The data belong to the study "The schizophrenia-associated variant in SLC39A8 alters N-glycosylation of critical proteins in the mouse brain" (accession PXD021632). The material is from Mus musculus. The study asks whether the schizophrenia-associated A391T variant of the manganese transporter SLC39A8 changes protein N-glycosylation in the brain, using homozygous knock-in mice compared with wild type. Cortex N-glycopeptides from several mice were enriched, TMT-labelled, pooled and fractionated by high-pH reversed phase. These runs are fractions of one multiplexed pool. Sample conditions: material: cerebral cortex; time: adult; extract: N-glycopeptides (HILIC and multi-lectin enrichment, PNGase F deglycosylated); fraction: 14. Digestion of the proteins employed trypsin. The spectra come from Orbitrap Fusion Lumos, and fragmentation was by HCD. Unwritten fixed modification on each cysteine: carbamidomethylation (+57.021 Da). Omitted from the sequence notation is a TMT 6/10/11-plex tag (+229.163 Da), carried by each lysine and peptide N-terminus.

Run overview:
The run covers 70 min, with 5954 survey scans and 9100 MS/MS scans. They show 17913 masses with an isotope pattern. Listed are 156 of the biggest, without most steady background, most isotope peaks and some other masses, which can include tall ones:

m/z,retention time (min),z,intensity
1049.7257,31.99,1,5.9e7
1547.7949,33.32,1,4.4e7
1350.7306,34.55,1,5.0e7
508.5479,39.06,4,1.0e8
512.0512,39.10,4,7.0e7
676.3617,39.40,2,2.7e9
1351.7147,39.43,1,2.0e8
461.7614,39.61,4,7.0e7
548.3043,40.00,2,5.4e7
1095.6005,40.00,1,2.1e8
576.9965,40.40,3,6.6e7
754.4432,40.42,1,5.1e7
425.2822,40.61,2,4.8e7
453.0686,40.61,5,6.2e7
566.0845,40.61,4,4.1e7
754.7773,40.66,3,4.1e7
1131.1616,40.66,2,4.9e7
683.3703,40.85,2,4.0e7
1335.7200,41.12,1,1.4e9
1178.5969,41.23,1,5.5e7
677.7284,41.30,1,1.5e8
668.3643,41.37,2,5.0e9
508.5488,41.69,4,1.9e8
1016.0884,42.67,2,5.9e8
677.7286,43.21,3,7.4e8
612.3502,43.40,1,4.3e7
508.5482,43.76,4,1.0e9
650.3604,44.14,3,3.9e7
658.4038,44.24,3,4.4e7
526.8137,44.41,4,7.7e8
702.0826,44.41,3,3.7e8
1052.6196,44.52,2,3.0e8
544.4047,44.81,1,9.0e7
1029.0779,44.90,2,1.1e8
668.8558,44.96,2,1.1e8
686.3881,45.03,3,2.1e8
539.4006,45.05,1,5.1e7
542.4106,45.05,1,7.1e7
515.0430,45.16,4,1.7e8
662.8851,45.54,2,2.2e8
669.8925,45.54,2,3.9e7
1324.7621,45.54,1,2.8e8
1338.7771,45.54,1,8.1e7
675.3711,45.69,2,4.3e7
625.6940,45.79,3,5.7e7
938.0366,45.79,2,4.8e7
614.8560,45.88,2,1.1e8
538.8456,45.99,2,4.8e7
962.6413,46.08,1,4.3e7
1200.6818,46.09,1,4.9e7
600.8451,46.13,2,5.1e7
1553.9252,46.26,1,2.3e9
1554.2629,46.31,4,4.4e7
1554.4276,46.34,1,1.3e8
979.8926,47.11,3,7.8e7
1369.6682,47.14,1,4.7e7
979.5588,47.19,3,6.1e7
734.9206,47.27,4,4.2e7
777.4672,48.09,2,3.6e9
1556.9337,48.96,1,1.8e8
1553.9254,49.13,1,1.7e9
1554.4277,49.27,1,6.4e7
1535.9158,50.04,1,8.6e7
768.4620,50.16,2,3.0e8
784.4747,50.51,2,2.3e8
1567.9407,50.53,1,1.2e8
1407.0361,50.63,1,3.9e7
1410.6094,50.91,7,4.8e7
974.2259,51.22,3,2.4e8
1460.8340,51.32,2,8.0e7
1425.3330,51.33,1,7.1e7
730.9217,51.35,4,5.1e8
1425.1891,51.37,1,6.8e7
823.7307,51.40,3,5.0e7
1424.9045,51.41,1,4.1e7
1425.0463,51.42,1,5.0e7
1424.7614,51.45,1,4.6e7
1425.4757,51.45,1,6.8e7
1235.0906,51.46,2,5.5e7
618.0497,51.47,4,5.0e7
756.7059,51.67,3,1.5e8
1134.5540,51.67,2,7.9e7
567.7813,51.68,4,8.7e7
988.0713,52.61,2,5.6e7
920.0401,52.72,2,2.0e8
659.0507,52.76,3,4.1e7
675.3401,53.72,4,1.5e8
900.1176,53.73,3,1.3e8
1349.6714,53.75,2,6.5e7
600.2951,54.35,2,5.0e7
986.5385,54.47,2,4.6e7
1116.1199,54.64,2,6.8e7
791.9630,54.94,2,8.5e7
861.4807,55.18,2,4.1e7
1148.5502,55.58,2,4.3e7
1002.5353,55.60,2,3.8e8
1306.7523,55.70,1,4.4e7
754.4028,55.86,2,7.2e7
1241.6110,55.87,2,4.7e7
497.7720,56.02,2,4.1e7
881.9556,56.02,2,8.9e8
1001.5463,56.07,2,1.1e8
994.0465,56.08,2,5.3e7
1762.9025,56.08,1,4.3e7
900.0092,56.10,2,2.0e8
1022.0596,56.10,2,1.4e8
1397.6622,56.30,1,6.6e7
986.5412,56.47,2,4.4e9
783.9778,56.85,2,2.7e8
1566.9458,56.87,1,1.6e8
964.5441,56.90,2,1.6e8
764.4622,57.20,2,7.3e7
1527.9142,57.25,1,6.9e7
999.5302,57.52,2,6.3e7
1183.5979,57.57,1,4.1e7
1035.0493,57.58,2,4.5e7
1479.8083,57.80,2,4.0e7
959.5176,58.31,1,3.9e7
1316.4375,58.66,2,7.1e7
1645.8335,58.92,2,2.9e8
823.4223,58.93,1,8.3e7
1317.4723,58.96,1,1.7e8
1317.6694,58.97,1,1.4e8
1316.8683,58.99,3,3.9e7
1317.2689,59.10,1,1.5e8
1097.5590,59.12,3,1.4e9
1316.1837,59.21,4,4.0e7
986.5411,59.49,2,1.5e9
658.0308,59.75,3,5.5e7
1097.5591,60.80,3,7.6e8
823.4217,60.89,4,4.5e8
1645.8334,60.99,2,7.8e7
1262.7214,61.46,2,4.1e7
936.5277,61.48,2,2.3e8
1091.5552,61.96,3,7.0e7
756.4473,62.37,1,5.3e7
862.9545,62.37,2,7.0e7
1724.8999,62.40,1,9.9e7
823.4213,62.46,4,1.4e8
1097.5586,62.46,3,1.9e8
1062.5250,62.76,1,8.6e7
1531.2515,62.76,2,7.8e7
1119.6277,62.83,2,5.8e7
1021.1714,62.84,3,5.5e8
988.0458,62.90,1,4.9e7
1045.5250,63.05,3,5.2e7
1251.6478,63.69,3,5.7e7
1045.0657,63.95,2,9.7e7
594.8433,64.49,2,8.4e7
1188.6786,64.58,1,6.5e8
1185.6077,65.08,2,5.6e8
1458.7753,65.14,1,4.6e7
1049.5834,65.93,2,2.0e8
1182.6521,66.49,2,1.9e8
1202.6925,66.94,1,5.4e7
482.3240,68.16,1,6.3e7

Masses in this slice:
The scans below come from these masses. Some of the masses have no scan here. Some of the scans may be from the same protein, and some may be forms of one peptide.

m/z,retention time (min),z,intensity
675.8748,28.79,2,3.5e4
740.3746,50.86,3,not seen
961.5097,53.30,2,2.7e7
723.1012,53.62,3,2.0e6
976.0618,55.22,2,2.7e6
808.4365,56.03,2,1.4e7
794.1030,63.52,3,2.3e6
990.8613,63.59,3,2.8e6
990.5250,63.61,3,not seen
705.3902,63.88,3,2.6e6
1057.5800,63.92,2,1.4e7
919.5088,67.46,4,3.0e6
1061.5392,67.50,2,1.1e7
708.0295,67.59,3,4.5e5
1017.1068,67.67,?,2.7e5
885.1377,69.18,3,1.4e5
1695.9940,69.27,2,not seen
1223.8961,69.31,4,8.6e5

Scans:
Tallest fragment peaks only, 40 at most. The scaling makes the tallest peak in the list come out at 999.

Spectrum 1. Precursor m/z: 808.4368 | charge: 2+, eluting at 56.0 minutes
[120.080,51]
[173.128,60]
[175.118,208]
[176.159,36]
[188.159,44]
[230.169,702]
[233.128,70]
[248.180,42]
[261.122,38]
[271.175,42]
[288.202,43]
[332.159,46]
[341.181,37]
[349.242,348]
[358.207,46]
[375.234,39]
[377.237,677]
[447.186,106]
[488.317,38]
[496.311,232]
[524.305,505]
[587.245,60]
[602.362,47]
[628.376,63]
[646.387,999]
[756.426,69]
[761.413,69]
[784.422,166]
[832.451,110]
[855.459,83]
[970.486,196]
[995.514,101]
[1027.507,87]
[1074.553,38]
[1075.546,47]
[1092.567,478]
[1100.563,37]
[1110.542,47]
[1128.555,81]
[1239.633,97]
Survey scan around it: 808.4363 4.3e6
Identified fragments: y1 +R at 175.118 | y2 +I at 288.202 | y3 +S at 375.234 | y4 +L at 488.317 | y6 +GT at 646.387 | y7 +N[+0.9840] at 761.413 | y8 +A at 832.451 | y9 +Y at 995.514 | y10 +P at 1092.567 | y11 +F at 1239.633 | b1 +F at 377.237 | b2 +F at 524.305 | b4 +PY at 784.422 | b5 +A at 855.459 | b6 +N[+0.9840] at 970.486 | b7 +G at 1027.507 | b8 +T at 1128.555 | y2-NH3 at 271.175 | y3-NH3 at 358.207 | y6-H2O at 628.376 | y10-H2O at 1074.553 | y10-NH3 at 1075.546 | b8-H2O at 1110.542 | a1 at 349.242 | a2 at 496.311 | a4 at 756.426 | a8 at 1100.563 | int. PY-CO at 233.128 | int. PY at 261.122 | int. PYA at 332.159 | int. PYAN[+0.9840] at 447.186 | immonium F at 120.080 | tag ion at 230.169
Top candidate: FFPYAN[+0.9840]GTLSIR, probability 99%

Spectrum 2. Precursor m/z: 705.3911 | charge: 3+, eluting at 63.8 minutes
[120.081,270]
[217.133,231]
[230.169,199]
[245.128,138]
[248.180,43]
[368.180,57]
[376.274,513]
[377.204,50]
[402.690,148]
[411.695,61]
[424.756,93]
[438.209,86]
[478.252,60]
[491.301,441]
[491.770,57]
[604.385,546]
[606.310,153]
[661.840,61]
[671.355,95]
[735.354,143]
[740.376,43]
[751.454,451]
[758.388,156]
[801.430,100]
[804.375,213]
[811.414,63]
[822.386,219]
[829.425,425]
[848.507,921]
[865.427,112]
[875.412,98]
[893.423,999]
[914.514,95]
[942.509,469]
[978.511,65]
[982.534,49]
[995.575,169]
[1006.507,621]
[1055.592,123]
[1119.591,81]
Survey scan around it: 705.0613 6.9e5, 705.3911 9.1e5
Identified fragments: y1 +K at 376.274 | y2 +N[+0.9840] at 491.301 | y3 +L at 604.385 | y4 +F at 751.454 | y5 +P at 848.507 | y5^2+ at 424.756 | y6 +F at 995.575 | b1 +M[+15.9949] at 377.204 | b2 +T at 478.252 | b3 +Q at 606.310 | b4 +E at 735.354 | b5 +S at 822.386 | b6 +A at 893.423 | b7 +L at 1006.507 | b8 +I at 1119.591 | b4-CH4SO at 671.355 | b5-CH4SO at 758.388 | b5-H2O at 804.375 | b6-CH4SO at 829.425 | b6-H2O at 875.412 | b7-CH4SO at 942.509 | b8-CH4SO at 1055.592 | a6 at 865.427 | a7 at 978.511 | int. FP-CO at 217.133 | int. FP at 245.128 | immonium F at 120.081 | tag ion at 230.169
Top candidate: M[+15.9949]TQESALIFPFLN[+0.9840]K, probability 99%

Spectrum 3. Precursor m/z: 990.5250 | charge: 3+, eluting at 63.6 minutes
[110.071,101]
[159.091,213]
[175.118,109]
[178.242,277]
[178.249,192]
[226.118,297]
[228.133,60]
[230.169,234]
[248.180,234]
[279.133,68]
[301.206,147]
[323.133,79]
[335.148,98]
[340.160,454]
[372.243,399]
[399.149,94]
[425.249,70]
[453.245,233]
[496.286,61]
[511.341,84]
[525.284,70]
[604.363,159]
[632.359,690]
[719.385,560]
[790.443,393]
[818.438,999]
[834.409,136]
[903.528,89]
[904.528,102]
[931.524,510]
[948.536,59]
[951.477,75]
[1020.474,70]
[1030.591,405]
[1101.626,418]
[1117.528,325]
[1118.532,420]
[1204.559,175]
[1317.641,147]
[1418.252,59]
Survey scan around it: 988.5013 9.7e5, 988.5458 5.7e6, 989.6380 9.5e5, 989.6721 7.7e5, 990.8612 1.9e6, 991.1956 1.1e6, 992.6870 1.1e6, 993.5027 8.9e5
Identified fragments: y1 +R at 175.118 | y2 +C at 335.148 | y6 at 719.385 | y7 +N[+0.9840] at 834.409 | y9 +GE at 1020.474 | y10 +P at 1117.528 | y11 +S at 1204.559 | y12 +L at 1317.641 | b1 +A at 301.206 | b2 +A at 372.243 | b4 +PY at 632.359 | b5 +W at 818.438 | b6 +I at 931.524 | b7 +V at 1030.591 | b8 +A at 1101.626 | a4 at 604.363 | a5 at 790.443 | a6 at 903.528 | int. PQ at 226.118 | int. NL at 228.133 | int. PQN at 340.160 | int. PGEN[+0.9840] at 399.149 | int. PQNL at 453.245 | immonium W at 159.091 | tag ion at 230.169 | a6 isotope at 904.528 | y10 isotope at 1118.532
Top candidate: AAPYWIVAPQNLVLSPGEN[+0.9840]GTLICR, probability 99%

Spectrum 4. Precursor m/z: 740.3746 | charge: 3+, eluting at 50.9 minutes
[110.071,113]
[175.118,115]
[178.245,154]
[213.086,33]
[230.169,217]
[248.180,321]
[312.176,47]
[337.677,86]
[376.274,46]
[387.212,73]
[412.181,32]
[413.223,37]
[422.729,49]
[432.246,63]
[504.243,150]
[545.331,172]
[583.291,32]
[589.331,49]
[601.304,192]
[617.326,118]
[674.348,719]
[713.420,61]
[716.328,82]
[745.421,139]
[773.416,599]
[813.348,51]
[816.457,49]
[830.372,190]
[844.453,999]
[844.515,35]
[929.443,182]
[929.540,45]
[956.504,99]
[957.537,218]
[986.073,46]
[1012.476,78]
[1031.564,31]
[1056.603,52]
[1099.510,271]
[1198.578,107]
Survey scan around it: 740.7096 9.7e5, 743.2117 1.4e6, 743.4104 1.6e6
Identified fragments: y1 +R at 175.118 | y2 +H at 312.176 | y3 +T at 413.223 | y5 +ST at 601.304 | y6 +N[+0.9840] at 716.328 | y7 +N at 830.372 | y8 +V at 929.443 | b2 +CN at 504.243 | b3 +L at 617.326 | b4 +G at 674.348 | b5 +V at 773.416 | b6 +A at 844.453 | b7 +I at 957.537 | b8 +V at 1056.603 | y5-H2O at 583.291 | y7-NH3 at 813.348 | y9-CH4SO at 1012.476 | y10-CH4SO at 1099.510 | y11-CH4SO at 1198.578 | a3 at 589.331 | a5 at 745.421 | a6 at 816.457 | a7 at 929.540 | immonium H at 110.071 | tag ion at 230.169
Top candidate: CNLGVAIVSM[+15.9949]VNN[+0.9840]STTHR, probability 99%

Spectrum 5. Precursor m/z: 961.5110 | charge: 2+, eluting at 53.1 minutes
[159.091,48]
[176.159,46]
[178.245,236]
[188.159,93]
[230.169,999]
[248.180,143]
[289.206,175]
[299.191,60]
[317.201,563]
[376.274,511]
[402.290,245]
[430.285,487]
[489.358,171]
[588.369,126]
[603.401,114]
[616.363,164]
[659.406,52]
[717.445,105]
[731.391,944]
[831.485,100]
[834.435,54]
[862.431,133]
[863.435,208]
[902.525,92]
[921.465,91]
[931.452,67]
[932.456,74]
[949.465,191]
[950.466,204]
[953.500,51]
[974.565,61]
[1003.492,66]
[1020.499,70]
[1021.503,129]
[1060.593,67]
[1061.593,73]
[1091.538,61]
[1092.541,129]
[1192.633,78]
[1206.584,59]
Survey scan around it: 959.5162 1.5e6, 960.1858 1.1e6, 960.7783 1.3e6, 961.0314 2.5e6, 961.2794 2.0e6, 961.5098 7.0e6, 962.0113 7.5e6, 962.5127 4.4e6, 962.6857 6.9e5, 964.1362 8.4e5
Identified fragments: y1 +K at 376.274 | y2 +I at 489.358 | y3 +N at 603.401 | y4 +N at 717.445 | y5 +N at 831.485 | y6 +A at 902.525 | y8 +SA at 1060.593 | b1 +S at 317.201 | b2 +L at 430.285 | b3 +W at 616.363 | b4 +N[+0.9840] at 731.391 | b5 +M at 862.431 | b6 +S at 949.465 | b7 +A at 1020.499 | b8 +A at 1091.538 | b6-H2O at 931.452 | a1 at 289.206 | a2 at 402.290 | a3 at 588.369 | a5 at 834.435 | a6 at 921.465 | immonium W at 159.091 | tag ion at 230.169 | b6-H2O isotope at 932.456 | b6 isotope at 950.466 | y8 isotope at 1061.593
Top candidate: SLWN[+0.9840]MSAANNNIK, probability 99%

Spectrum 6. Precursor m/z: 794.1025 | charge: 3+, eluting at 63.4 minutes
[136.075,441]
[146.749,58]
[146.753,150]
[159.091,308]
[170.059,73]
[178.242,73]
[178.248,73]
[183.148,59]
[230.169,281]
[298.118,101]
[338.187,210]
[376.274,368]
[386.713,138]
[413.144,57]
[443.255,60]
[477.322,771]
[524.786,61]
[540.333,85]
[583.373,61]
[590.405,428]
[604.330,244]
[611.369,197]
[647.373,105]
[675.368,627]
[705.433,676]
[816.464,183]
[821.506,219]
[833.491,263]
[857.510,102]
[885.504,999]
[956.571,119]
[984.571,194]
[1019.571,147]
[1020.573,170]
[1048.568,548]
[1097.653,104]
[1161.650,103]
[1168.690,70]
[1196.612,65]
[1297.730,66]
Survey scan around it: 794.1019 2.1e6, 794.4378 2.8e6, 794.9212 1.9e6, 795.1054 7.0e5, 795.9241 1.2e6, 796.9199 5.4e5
Identified fragments: y1 +K at 376.274 | y2 +T at 477.322 | y3 +I at 590.405 | y4 +N[+0.9840] at 705.433 | y5 +Q at 833.491 | y6 +W at 1019.571 | b3 +LM[+15.9949]N at 604.330 | b4 +A at 675.368 | b6 +PL at 885.504 | b7 +Y at 1048.568 | b8 +L at 1161.650 | y5-NH3 at 816.464 | b3-CH4SO at 540.333 | b4-CH4SO at 611.369 | b6-CH4SO at 821.506 | b7-CH4SO at 984.571 | b8-CH4SO at 1097.653 | b9-CH4SO at 1168.690 | b10-CH4SO at 1297.730 | a4 at 647.373 | a6 at 857.510 | a7 at 1020.573 | immonium Y at 136.075 | immonium W at 159.091 | tag ion at 230.169
Top candidate: LM[+15.9949]NAPLYLAEWQN[+0.9840]ITK, probability 99%

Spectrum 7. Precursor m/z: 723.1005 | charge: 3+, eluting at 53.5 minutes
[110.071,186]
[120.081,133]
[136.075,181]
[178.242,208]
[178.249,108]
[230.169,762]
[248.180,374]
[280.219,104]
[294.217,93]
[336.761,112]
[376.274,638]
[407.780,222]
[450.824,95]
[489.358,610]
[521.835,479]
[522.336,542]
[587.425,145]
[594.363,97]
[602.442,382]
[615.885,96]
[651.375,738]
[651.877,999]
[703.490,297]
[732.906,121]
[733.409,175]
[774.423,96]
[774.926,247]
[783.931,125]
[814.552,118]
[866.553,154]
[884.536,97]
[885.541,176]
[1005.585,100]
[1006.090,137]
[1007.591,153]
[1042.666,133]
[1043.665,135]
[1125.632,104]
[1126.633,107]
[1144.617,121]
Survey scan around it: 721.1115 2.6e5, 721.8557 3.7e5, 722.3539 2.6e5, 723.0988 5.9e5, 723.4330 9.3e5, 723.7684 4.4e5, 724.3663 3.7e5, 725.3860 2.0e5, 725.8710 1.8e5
Identified fragments: y1 +K at 376.274 | y2 +L at 489.358 | y3 +L at 602.442 | y4 +T at 703.490 | y5 +Y at 866.553 | y8 +GSN[+0.9840] at 1125.632 | b1 +K at 587.425 | b1^2+ at 294.217 | b3 +LN at 814.552 | b3^2+ at 407.780 | b5 +LD at 1042.666 | b5^2+ at 521.835 | b8^2+ +GSN[+0.9840] at 651.375 | b9^2+ +Y at 732.906 | b10-H2O^2+ at 774.423 | immonium Y at 136.075 | tag ion at 230.169 | b5^2+ isotope at 522.336 | b8^2+ isotope at 651.877 | b9^2+ isotope at 733.409 | b5 isotope at 1043.665 | y8 isotope at 1126.633
Top candidate: KLNLDGSN[+0.9840]YTLLK, probability 90%

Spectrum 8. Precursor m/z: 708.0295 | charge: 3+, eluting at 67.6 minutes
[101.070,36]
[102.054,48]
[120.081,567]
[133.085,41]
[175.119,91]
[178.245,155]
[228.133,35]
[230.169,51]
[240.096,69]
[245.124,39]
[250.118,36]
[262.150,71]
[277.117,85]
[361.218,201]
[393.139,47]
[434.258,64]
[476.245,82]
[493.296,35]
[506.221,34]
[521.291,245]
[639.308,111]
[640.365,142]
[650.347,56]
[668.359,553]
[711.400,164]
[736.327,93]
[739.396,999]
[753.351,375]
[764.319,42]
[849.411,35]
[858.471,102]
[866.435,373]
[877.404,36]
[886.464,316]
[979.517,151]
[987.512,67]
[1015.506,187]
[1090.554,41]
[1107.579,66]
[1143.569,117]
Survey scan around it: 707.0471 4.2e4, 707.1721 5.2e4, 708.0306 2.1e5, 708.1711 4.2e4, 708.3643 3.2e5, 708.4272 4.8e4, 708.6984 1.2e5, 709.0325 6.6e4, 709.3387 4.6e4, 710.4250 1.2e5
Identified fragments: y1 +R at 175.119 | y2 +S at 262.150 | y3 +V at 361.218 | y4 +N[+0.9840] at 476.245 | y5 +Y at 639.308 | y6 +N at 753.351 | y7 +L at 866.435 | y8 +L at 979.517 | y9 +Q at 1107.579 | b2 +GF at 434.258 | b3 +S at 521.291 | b4 +F at 668.359 | b5 +A at 739.396 | b6 +F at 886.464 | b7 +E at 1015.506 | b8 +Q at 1143.569 | y2-NH3 at 245.124 | y6-NH3 at 736.327 | y7-NH3 at 849.411 | y9-NH3 at 1090.554 | b4-H2O at 650.347 | a3 at 493.296 | a4 at 640.365 | a5 at 711.400 | a6 at 858.471 | a7 at 987.512 | int. LN at 228.133 | int. FE at 277.117 | int. NYN[+0.9840] at 393.139 | int. LNYN[+0.9840] at 506.221 | immonium Q at 101.070 | immonium E at 102.054 | immonium F at 120.081 | tag ion at 230.169
Top candidate: GFSFAFEQLLNYN[+0.9840]VSR, probability 99%

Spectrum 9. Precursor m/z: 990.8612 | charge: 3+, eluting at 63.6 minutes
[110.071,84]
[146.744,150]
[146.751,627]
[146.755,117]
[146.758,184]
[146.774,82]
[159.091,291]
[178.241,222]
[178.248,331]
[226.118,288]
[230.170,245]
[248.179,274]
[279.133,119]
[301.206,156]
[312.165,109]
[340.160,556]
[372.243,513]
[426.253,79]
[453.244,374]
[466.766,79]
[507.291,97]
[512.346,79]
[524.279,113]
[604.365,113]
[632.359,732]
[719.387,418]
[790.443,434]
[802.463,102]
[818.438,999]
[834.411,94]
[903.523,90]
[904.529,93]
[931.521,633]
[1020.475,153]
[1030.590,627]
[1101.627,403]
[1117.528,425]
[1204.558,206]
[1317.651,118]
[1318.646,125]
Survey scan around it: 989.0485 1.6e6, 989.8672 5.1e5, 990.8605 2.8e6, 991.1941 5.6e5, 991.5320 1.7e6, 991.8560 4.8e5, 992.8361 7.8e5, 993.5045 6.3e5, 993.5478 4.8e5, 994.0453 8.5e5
Identified fragments: y6 at 719.387 | y7 +N[+0.9840] at 834.411 | y9 +GE at 1020.475 | y10 +P at 1117.528 | y11 +S at 1204.558 | y12 +L at 1317.651 | b1 +A at 301.206 | b2 +A at 372.243 | b4 +PY at 632.359 | b5 +W at 818.438 | b6 +I at 931.521 | b7 +V at 1030.590 | b8 +A at 1101.627 | a4 at 604.365 | a5 at 790.443 | a6 at 903.523 | int. PQ at 226.118 | int. PQN at 340.160 | int. PQNL at 453.244 | immonium W at 159.091 | tag ion at 230.170 | a6 isotope at 904.529 | y12 isotope at 1318.646
Top candidate: AAPYWIVAPQNLVLSPGEN[+0.9840]GTLICR at M+1, probability 85%

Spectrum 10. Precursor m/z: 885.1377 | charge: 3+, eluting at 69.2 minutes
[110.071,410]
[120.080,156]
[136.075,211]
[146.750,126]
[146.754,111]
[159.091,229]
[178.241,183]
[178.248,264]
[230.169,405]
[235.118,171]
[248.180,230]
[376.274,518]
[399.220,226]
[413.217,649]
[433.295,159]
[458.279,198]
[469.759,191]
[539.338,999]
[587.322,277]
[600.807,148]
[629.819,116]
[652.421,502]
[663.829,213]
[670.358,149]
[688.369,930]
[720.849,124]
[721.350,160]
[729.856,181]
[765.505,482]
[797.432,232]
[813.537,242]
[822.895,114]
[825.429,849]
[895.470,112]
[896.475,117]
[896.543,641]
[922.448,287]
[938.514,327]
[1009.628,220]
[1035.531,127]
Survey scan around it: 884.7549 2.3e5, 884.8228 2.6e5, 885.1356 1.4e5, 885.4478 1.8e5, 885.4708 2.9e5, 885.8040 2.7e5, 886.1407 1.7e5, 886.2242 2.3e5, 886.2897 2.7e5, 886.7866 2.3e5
Identified fragments: y1 +K at 376.274 | y2 +Y at 539.338 | y3 +I at 652.421 | y4 +L at 765.505 | y5 +M at 896.543 | y6 +I at 1009.628 | b2 +IN[+0.9840] at 458.279 | b3 +E at 587.322 | b4 +T at 688.369 | b5 +H at 825.429 | b5^2+ at 413.217 | b6 +I at 938.514 | b6^2+ at 469.759 | b8^2+ +FN[+0.9840] at 600.807 | b11^2+ +GSN at 729.856 | b12^2+ +W at 822.895 | b4-H2O at 670.358 | b10-H2O^2+ at 663.829 | b11-H2O^2+ at 720.849 | a5 at 797.432 | immonium H at 110.071 | immonium F at 120.080 | immonium Y at 136.075 | immonium W at 159.091 | tag ion at 230.169 | b11-H2O^2+ isotope at 721.350
Top candidate: IN[+0.9840]ETHIFN[+0.9840]GSNWIMLIYK, probability 95%

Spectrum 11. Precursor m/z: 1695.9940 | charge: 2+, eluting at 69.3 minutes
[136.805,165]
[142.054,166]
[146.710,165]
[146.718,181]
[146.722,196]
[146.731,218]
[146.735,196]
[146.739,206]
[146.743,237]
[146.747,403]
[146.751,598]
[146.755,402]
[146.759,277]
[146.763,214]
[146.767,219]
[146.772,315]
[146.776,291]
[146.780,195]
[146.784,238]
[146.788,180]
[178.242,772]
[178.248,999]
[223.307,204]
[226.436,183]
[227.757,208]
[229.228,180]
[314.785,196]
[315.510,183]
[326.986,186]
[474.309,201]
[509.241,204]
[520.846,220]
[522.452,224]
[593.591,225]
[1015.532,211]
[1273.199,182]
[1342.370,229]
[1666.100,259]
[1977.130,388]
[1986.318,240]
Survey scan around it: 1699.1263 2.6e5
Identified fragments: none made
Top candidate: unknown

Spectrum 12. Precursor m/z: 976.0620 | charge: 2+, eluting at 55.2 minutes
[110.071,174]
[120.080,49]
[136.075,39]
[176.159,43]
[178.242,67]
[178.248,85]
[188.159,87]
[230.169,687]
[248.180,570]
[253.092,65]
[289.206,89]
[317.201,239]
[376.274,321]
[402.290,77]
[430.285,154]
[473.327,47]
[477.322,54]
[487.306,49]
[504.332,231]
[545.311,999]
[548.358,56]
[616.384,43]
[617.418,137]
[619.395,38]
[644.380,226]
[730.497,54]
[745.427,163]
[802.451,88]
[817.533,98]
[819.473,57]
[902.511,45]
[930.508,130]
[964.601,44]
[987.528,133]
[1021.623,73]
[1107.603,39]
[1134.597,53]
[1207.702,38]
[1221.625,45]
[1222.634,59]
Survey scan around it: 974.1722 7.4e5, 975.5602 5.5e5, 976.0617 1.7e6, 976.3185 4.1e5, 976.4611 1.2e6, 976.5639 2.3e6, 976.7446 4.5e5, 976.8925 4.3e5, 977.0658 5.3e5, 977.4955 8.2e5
Identified fragments: y1 +K at 376.274 | y2 +Q at 504.332 | y3 +I at 617.418 | y4 +L at 730.497 | y5 +S at 817.533 | y6 +F at 964.601 | y7 +G at 1021.623 | b1 +S at 317.201 | b2 +I at 430.285 | b3 +N[+0.9840] at 545.311 | b4 +V at 644.380 | b5 +T at 745.427 | b6 +G at 802.451 | b7 +Q at 930.508 | b8 +G at 987.528 | b9 +F at 1134.597 | b10 +S at 1221.625 | y2-NH3 at 487.306 | a1 at 289.206 | a2 at 402.290 | a4 at 616.384 | a7 at 902.511 | immonium F at 120.080 | tag ion at 230.169 | b10 isotope at 1222.634
Top candidate: SIN[+0.9840]VTGQGFSLIQK, probability 99%

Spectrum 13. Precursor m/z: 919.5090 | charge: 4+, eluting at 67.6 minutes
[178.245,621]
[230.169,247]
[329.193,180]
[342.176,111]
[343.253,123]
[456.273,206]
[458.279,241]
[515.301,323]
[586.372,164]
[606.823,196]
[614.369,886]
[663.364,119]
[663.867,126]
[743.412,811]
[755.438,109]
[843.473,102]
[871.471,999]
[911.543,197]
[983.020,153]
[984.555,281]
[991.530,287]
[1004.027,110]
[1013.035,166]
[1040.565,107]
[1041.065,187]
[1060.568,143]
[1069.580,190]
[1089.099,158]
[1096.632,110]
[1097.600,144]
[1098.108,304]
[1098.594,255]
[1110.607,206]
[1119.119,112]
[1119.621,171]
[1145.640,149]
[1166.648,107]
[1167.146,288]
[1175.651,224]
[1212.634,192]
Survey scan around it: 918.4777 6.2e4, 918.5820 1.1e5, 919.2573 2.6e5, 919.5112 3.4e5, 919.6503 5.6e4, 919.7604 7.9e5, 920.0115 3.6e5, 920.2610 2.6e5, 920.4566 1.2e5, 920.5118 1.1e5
Identified fragments: y3 +PGR at 329.193 | y8 at 911.543 | y8^2+ at 456.273 | y18^2+ at 1013.035 | y19^2+ +I at 1069.580 | y20^2+ +V at 1119.119 | y21^2+ +L at 1175.651 | b1 +I at 343.253 | b2 +D at 458.279 | b3 +G at 515.301 | b4 +V at 614.369 | b5 +E at 743.412 | b6 +Q at 871.471 | b7 +L at 984.555 | b8 +N at 1098.594 | b9 +N at 1212.634 | y18-H2O^2+ at 1004.027 | y19-H2O^2+ at 1060.568 | y20-NH3^2+ at 1110.607 | y21-H2O^2+ at 1166.648 | y21-NH3^2+ at 1167.146 | b18-NH3^2+ at 1097.600 | b19-H2O^2+ at 1145.640 | a4 at 586.372 | a6 at 843.473 | int. LNN at 342.176 | tag ion at 230.169 | b18-NH3^2+ isotope at 1098.108 | y20^2+ isotope at 1119.621
Top candidate: IDGVEQLNNILVIGMTN[+0.9840]RPDLIDEALLRPGR, probability 75%; or IDGVEQLNNILVIGMTNRPDLIDEALLRPGR at M+1, probability 5%
A deamidated peptide is hard to tell from a heavier isotope of the unmodified one.

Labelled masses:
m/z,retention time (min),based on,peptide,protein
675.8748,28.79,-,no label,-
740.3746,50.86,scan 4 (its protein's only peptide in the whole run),CNLGVAIVSM[+15.9949]VNN[+0.9840]STTHR,Slc17a7 (rests on one peptide)
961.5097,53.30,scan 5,SLWN[+0.9840]MSAANNNIK,Omg
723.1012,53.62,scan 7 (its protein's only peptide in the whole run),KLNLDGSN[+0.9840]YTLLK,Lrp1 (rests on one peptide)
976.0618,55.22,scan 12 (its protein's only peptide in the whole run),SIN[+0.9840]VTGQGFSLIQK,Plxnb2 (rests on one peptide)
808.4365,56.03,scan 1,FFPYAN[+0.9840]GTLSIR,L1cam
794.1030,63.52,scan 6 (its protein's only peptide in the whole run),LM[+15.9949]NAPLYLAEWQN[+0.9840]ITK,Slc3a2 (rests on one peptide)
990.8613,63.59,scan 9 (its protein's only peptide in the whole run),AAPYWIVAPQNLVLSPGEN[+0.9840]GTLICR at M+1,Nrcam (rests on one peptide)
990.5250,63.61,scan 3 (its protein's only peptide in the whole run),AAPYWIVAPQNLVLSPGEN[+0.9840]GTLICR,Nrcam (rests on one peptide)
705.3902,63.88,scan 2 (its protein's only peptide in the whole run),M[+15.9949]TQESALIFPFLN[+0.9840]K,Cadm3 (rests on one peptide)
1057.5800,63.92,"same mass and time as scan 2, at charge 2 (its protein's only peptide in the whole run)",M[+15.9949]TQESALIFPFLN[+0.9840]K,Cadm3 (rests on one peptide)
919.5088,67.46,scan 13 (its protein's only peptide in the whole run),IDGVEQLNNILVIGMTN[+0.9840]RPDLIDEALLRPGR (uncertain),Nsf (rests on one peptide)
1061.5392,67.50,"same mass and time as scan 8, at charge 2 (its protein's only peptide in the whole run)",GFSFAFEQLLNYN[+0.9840]VSR,Cacna2d1 (rests on one peptide)
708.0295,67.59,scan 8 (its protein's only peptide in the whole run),GFSFAFEQLLNYN[+0.9840]VSR,Cacna2d1 (rests on one peptide)
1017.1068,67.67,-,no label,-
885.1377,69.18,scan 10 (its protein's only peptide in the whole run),IN[+0.9840]ETHIFN[+0.9840]GSNWIMLIYK,M6pr (rests on one peptide)
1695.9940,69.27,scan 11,no label,-
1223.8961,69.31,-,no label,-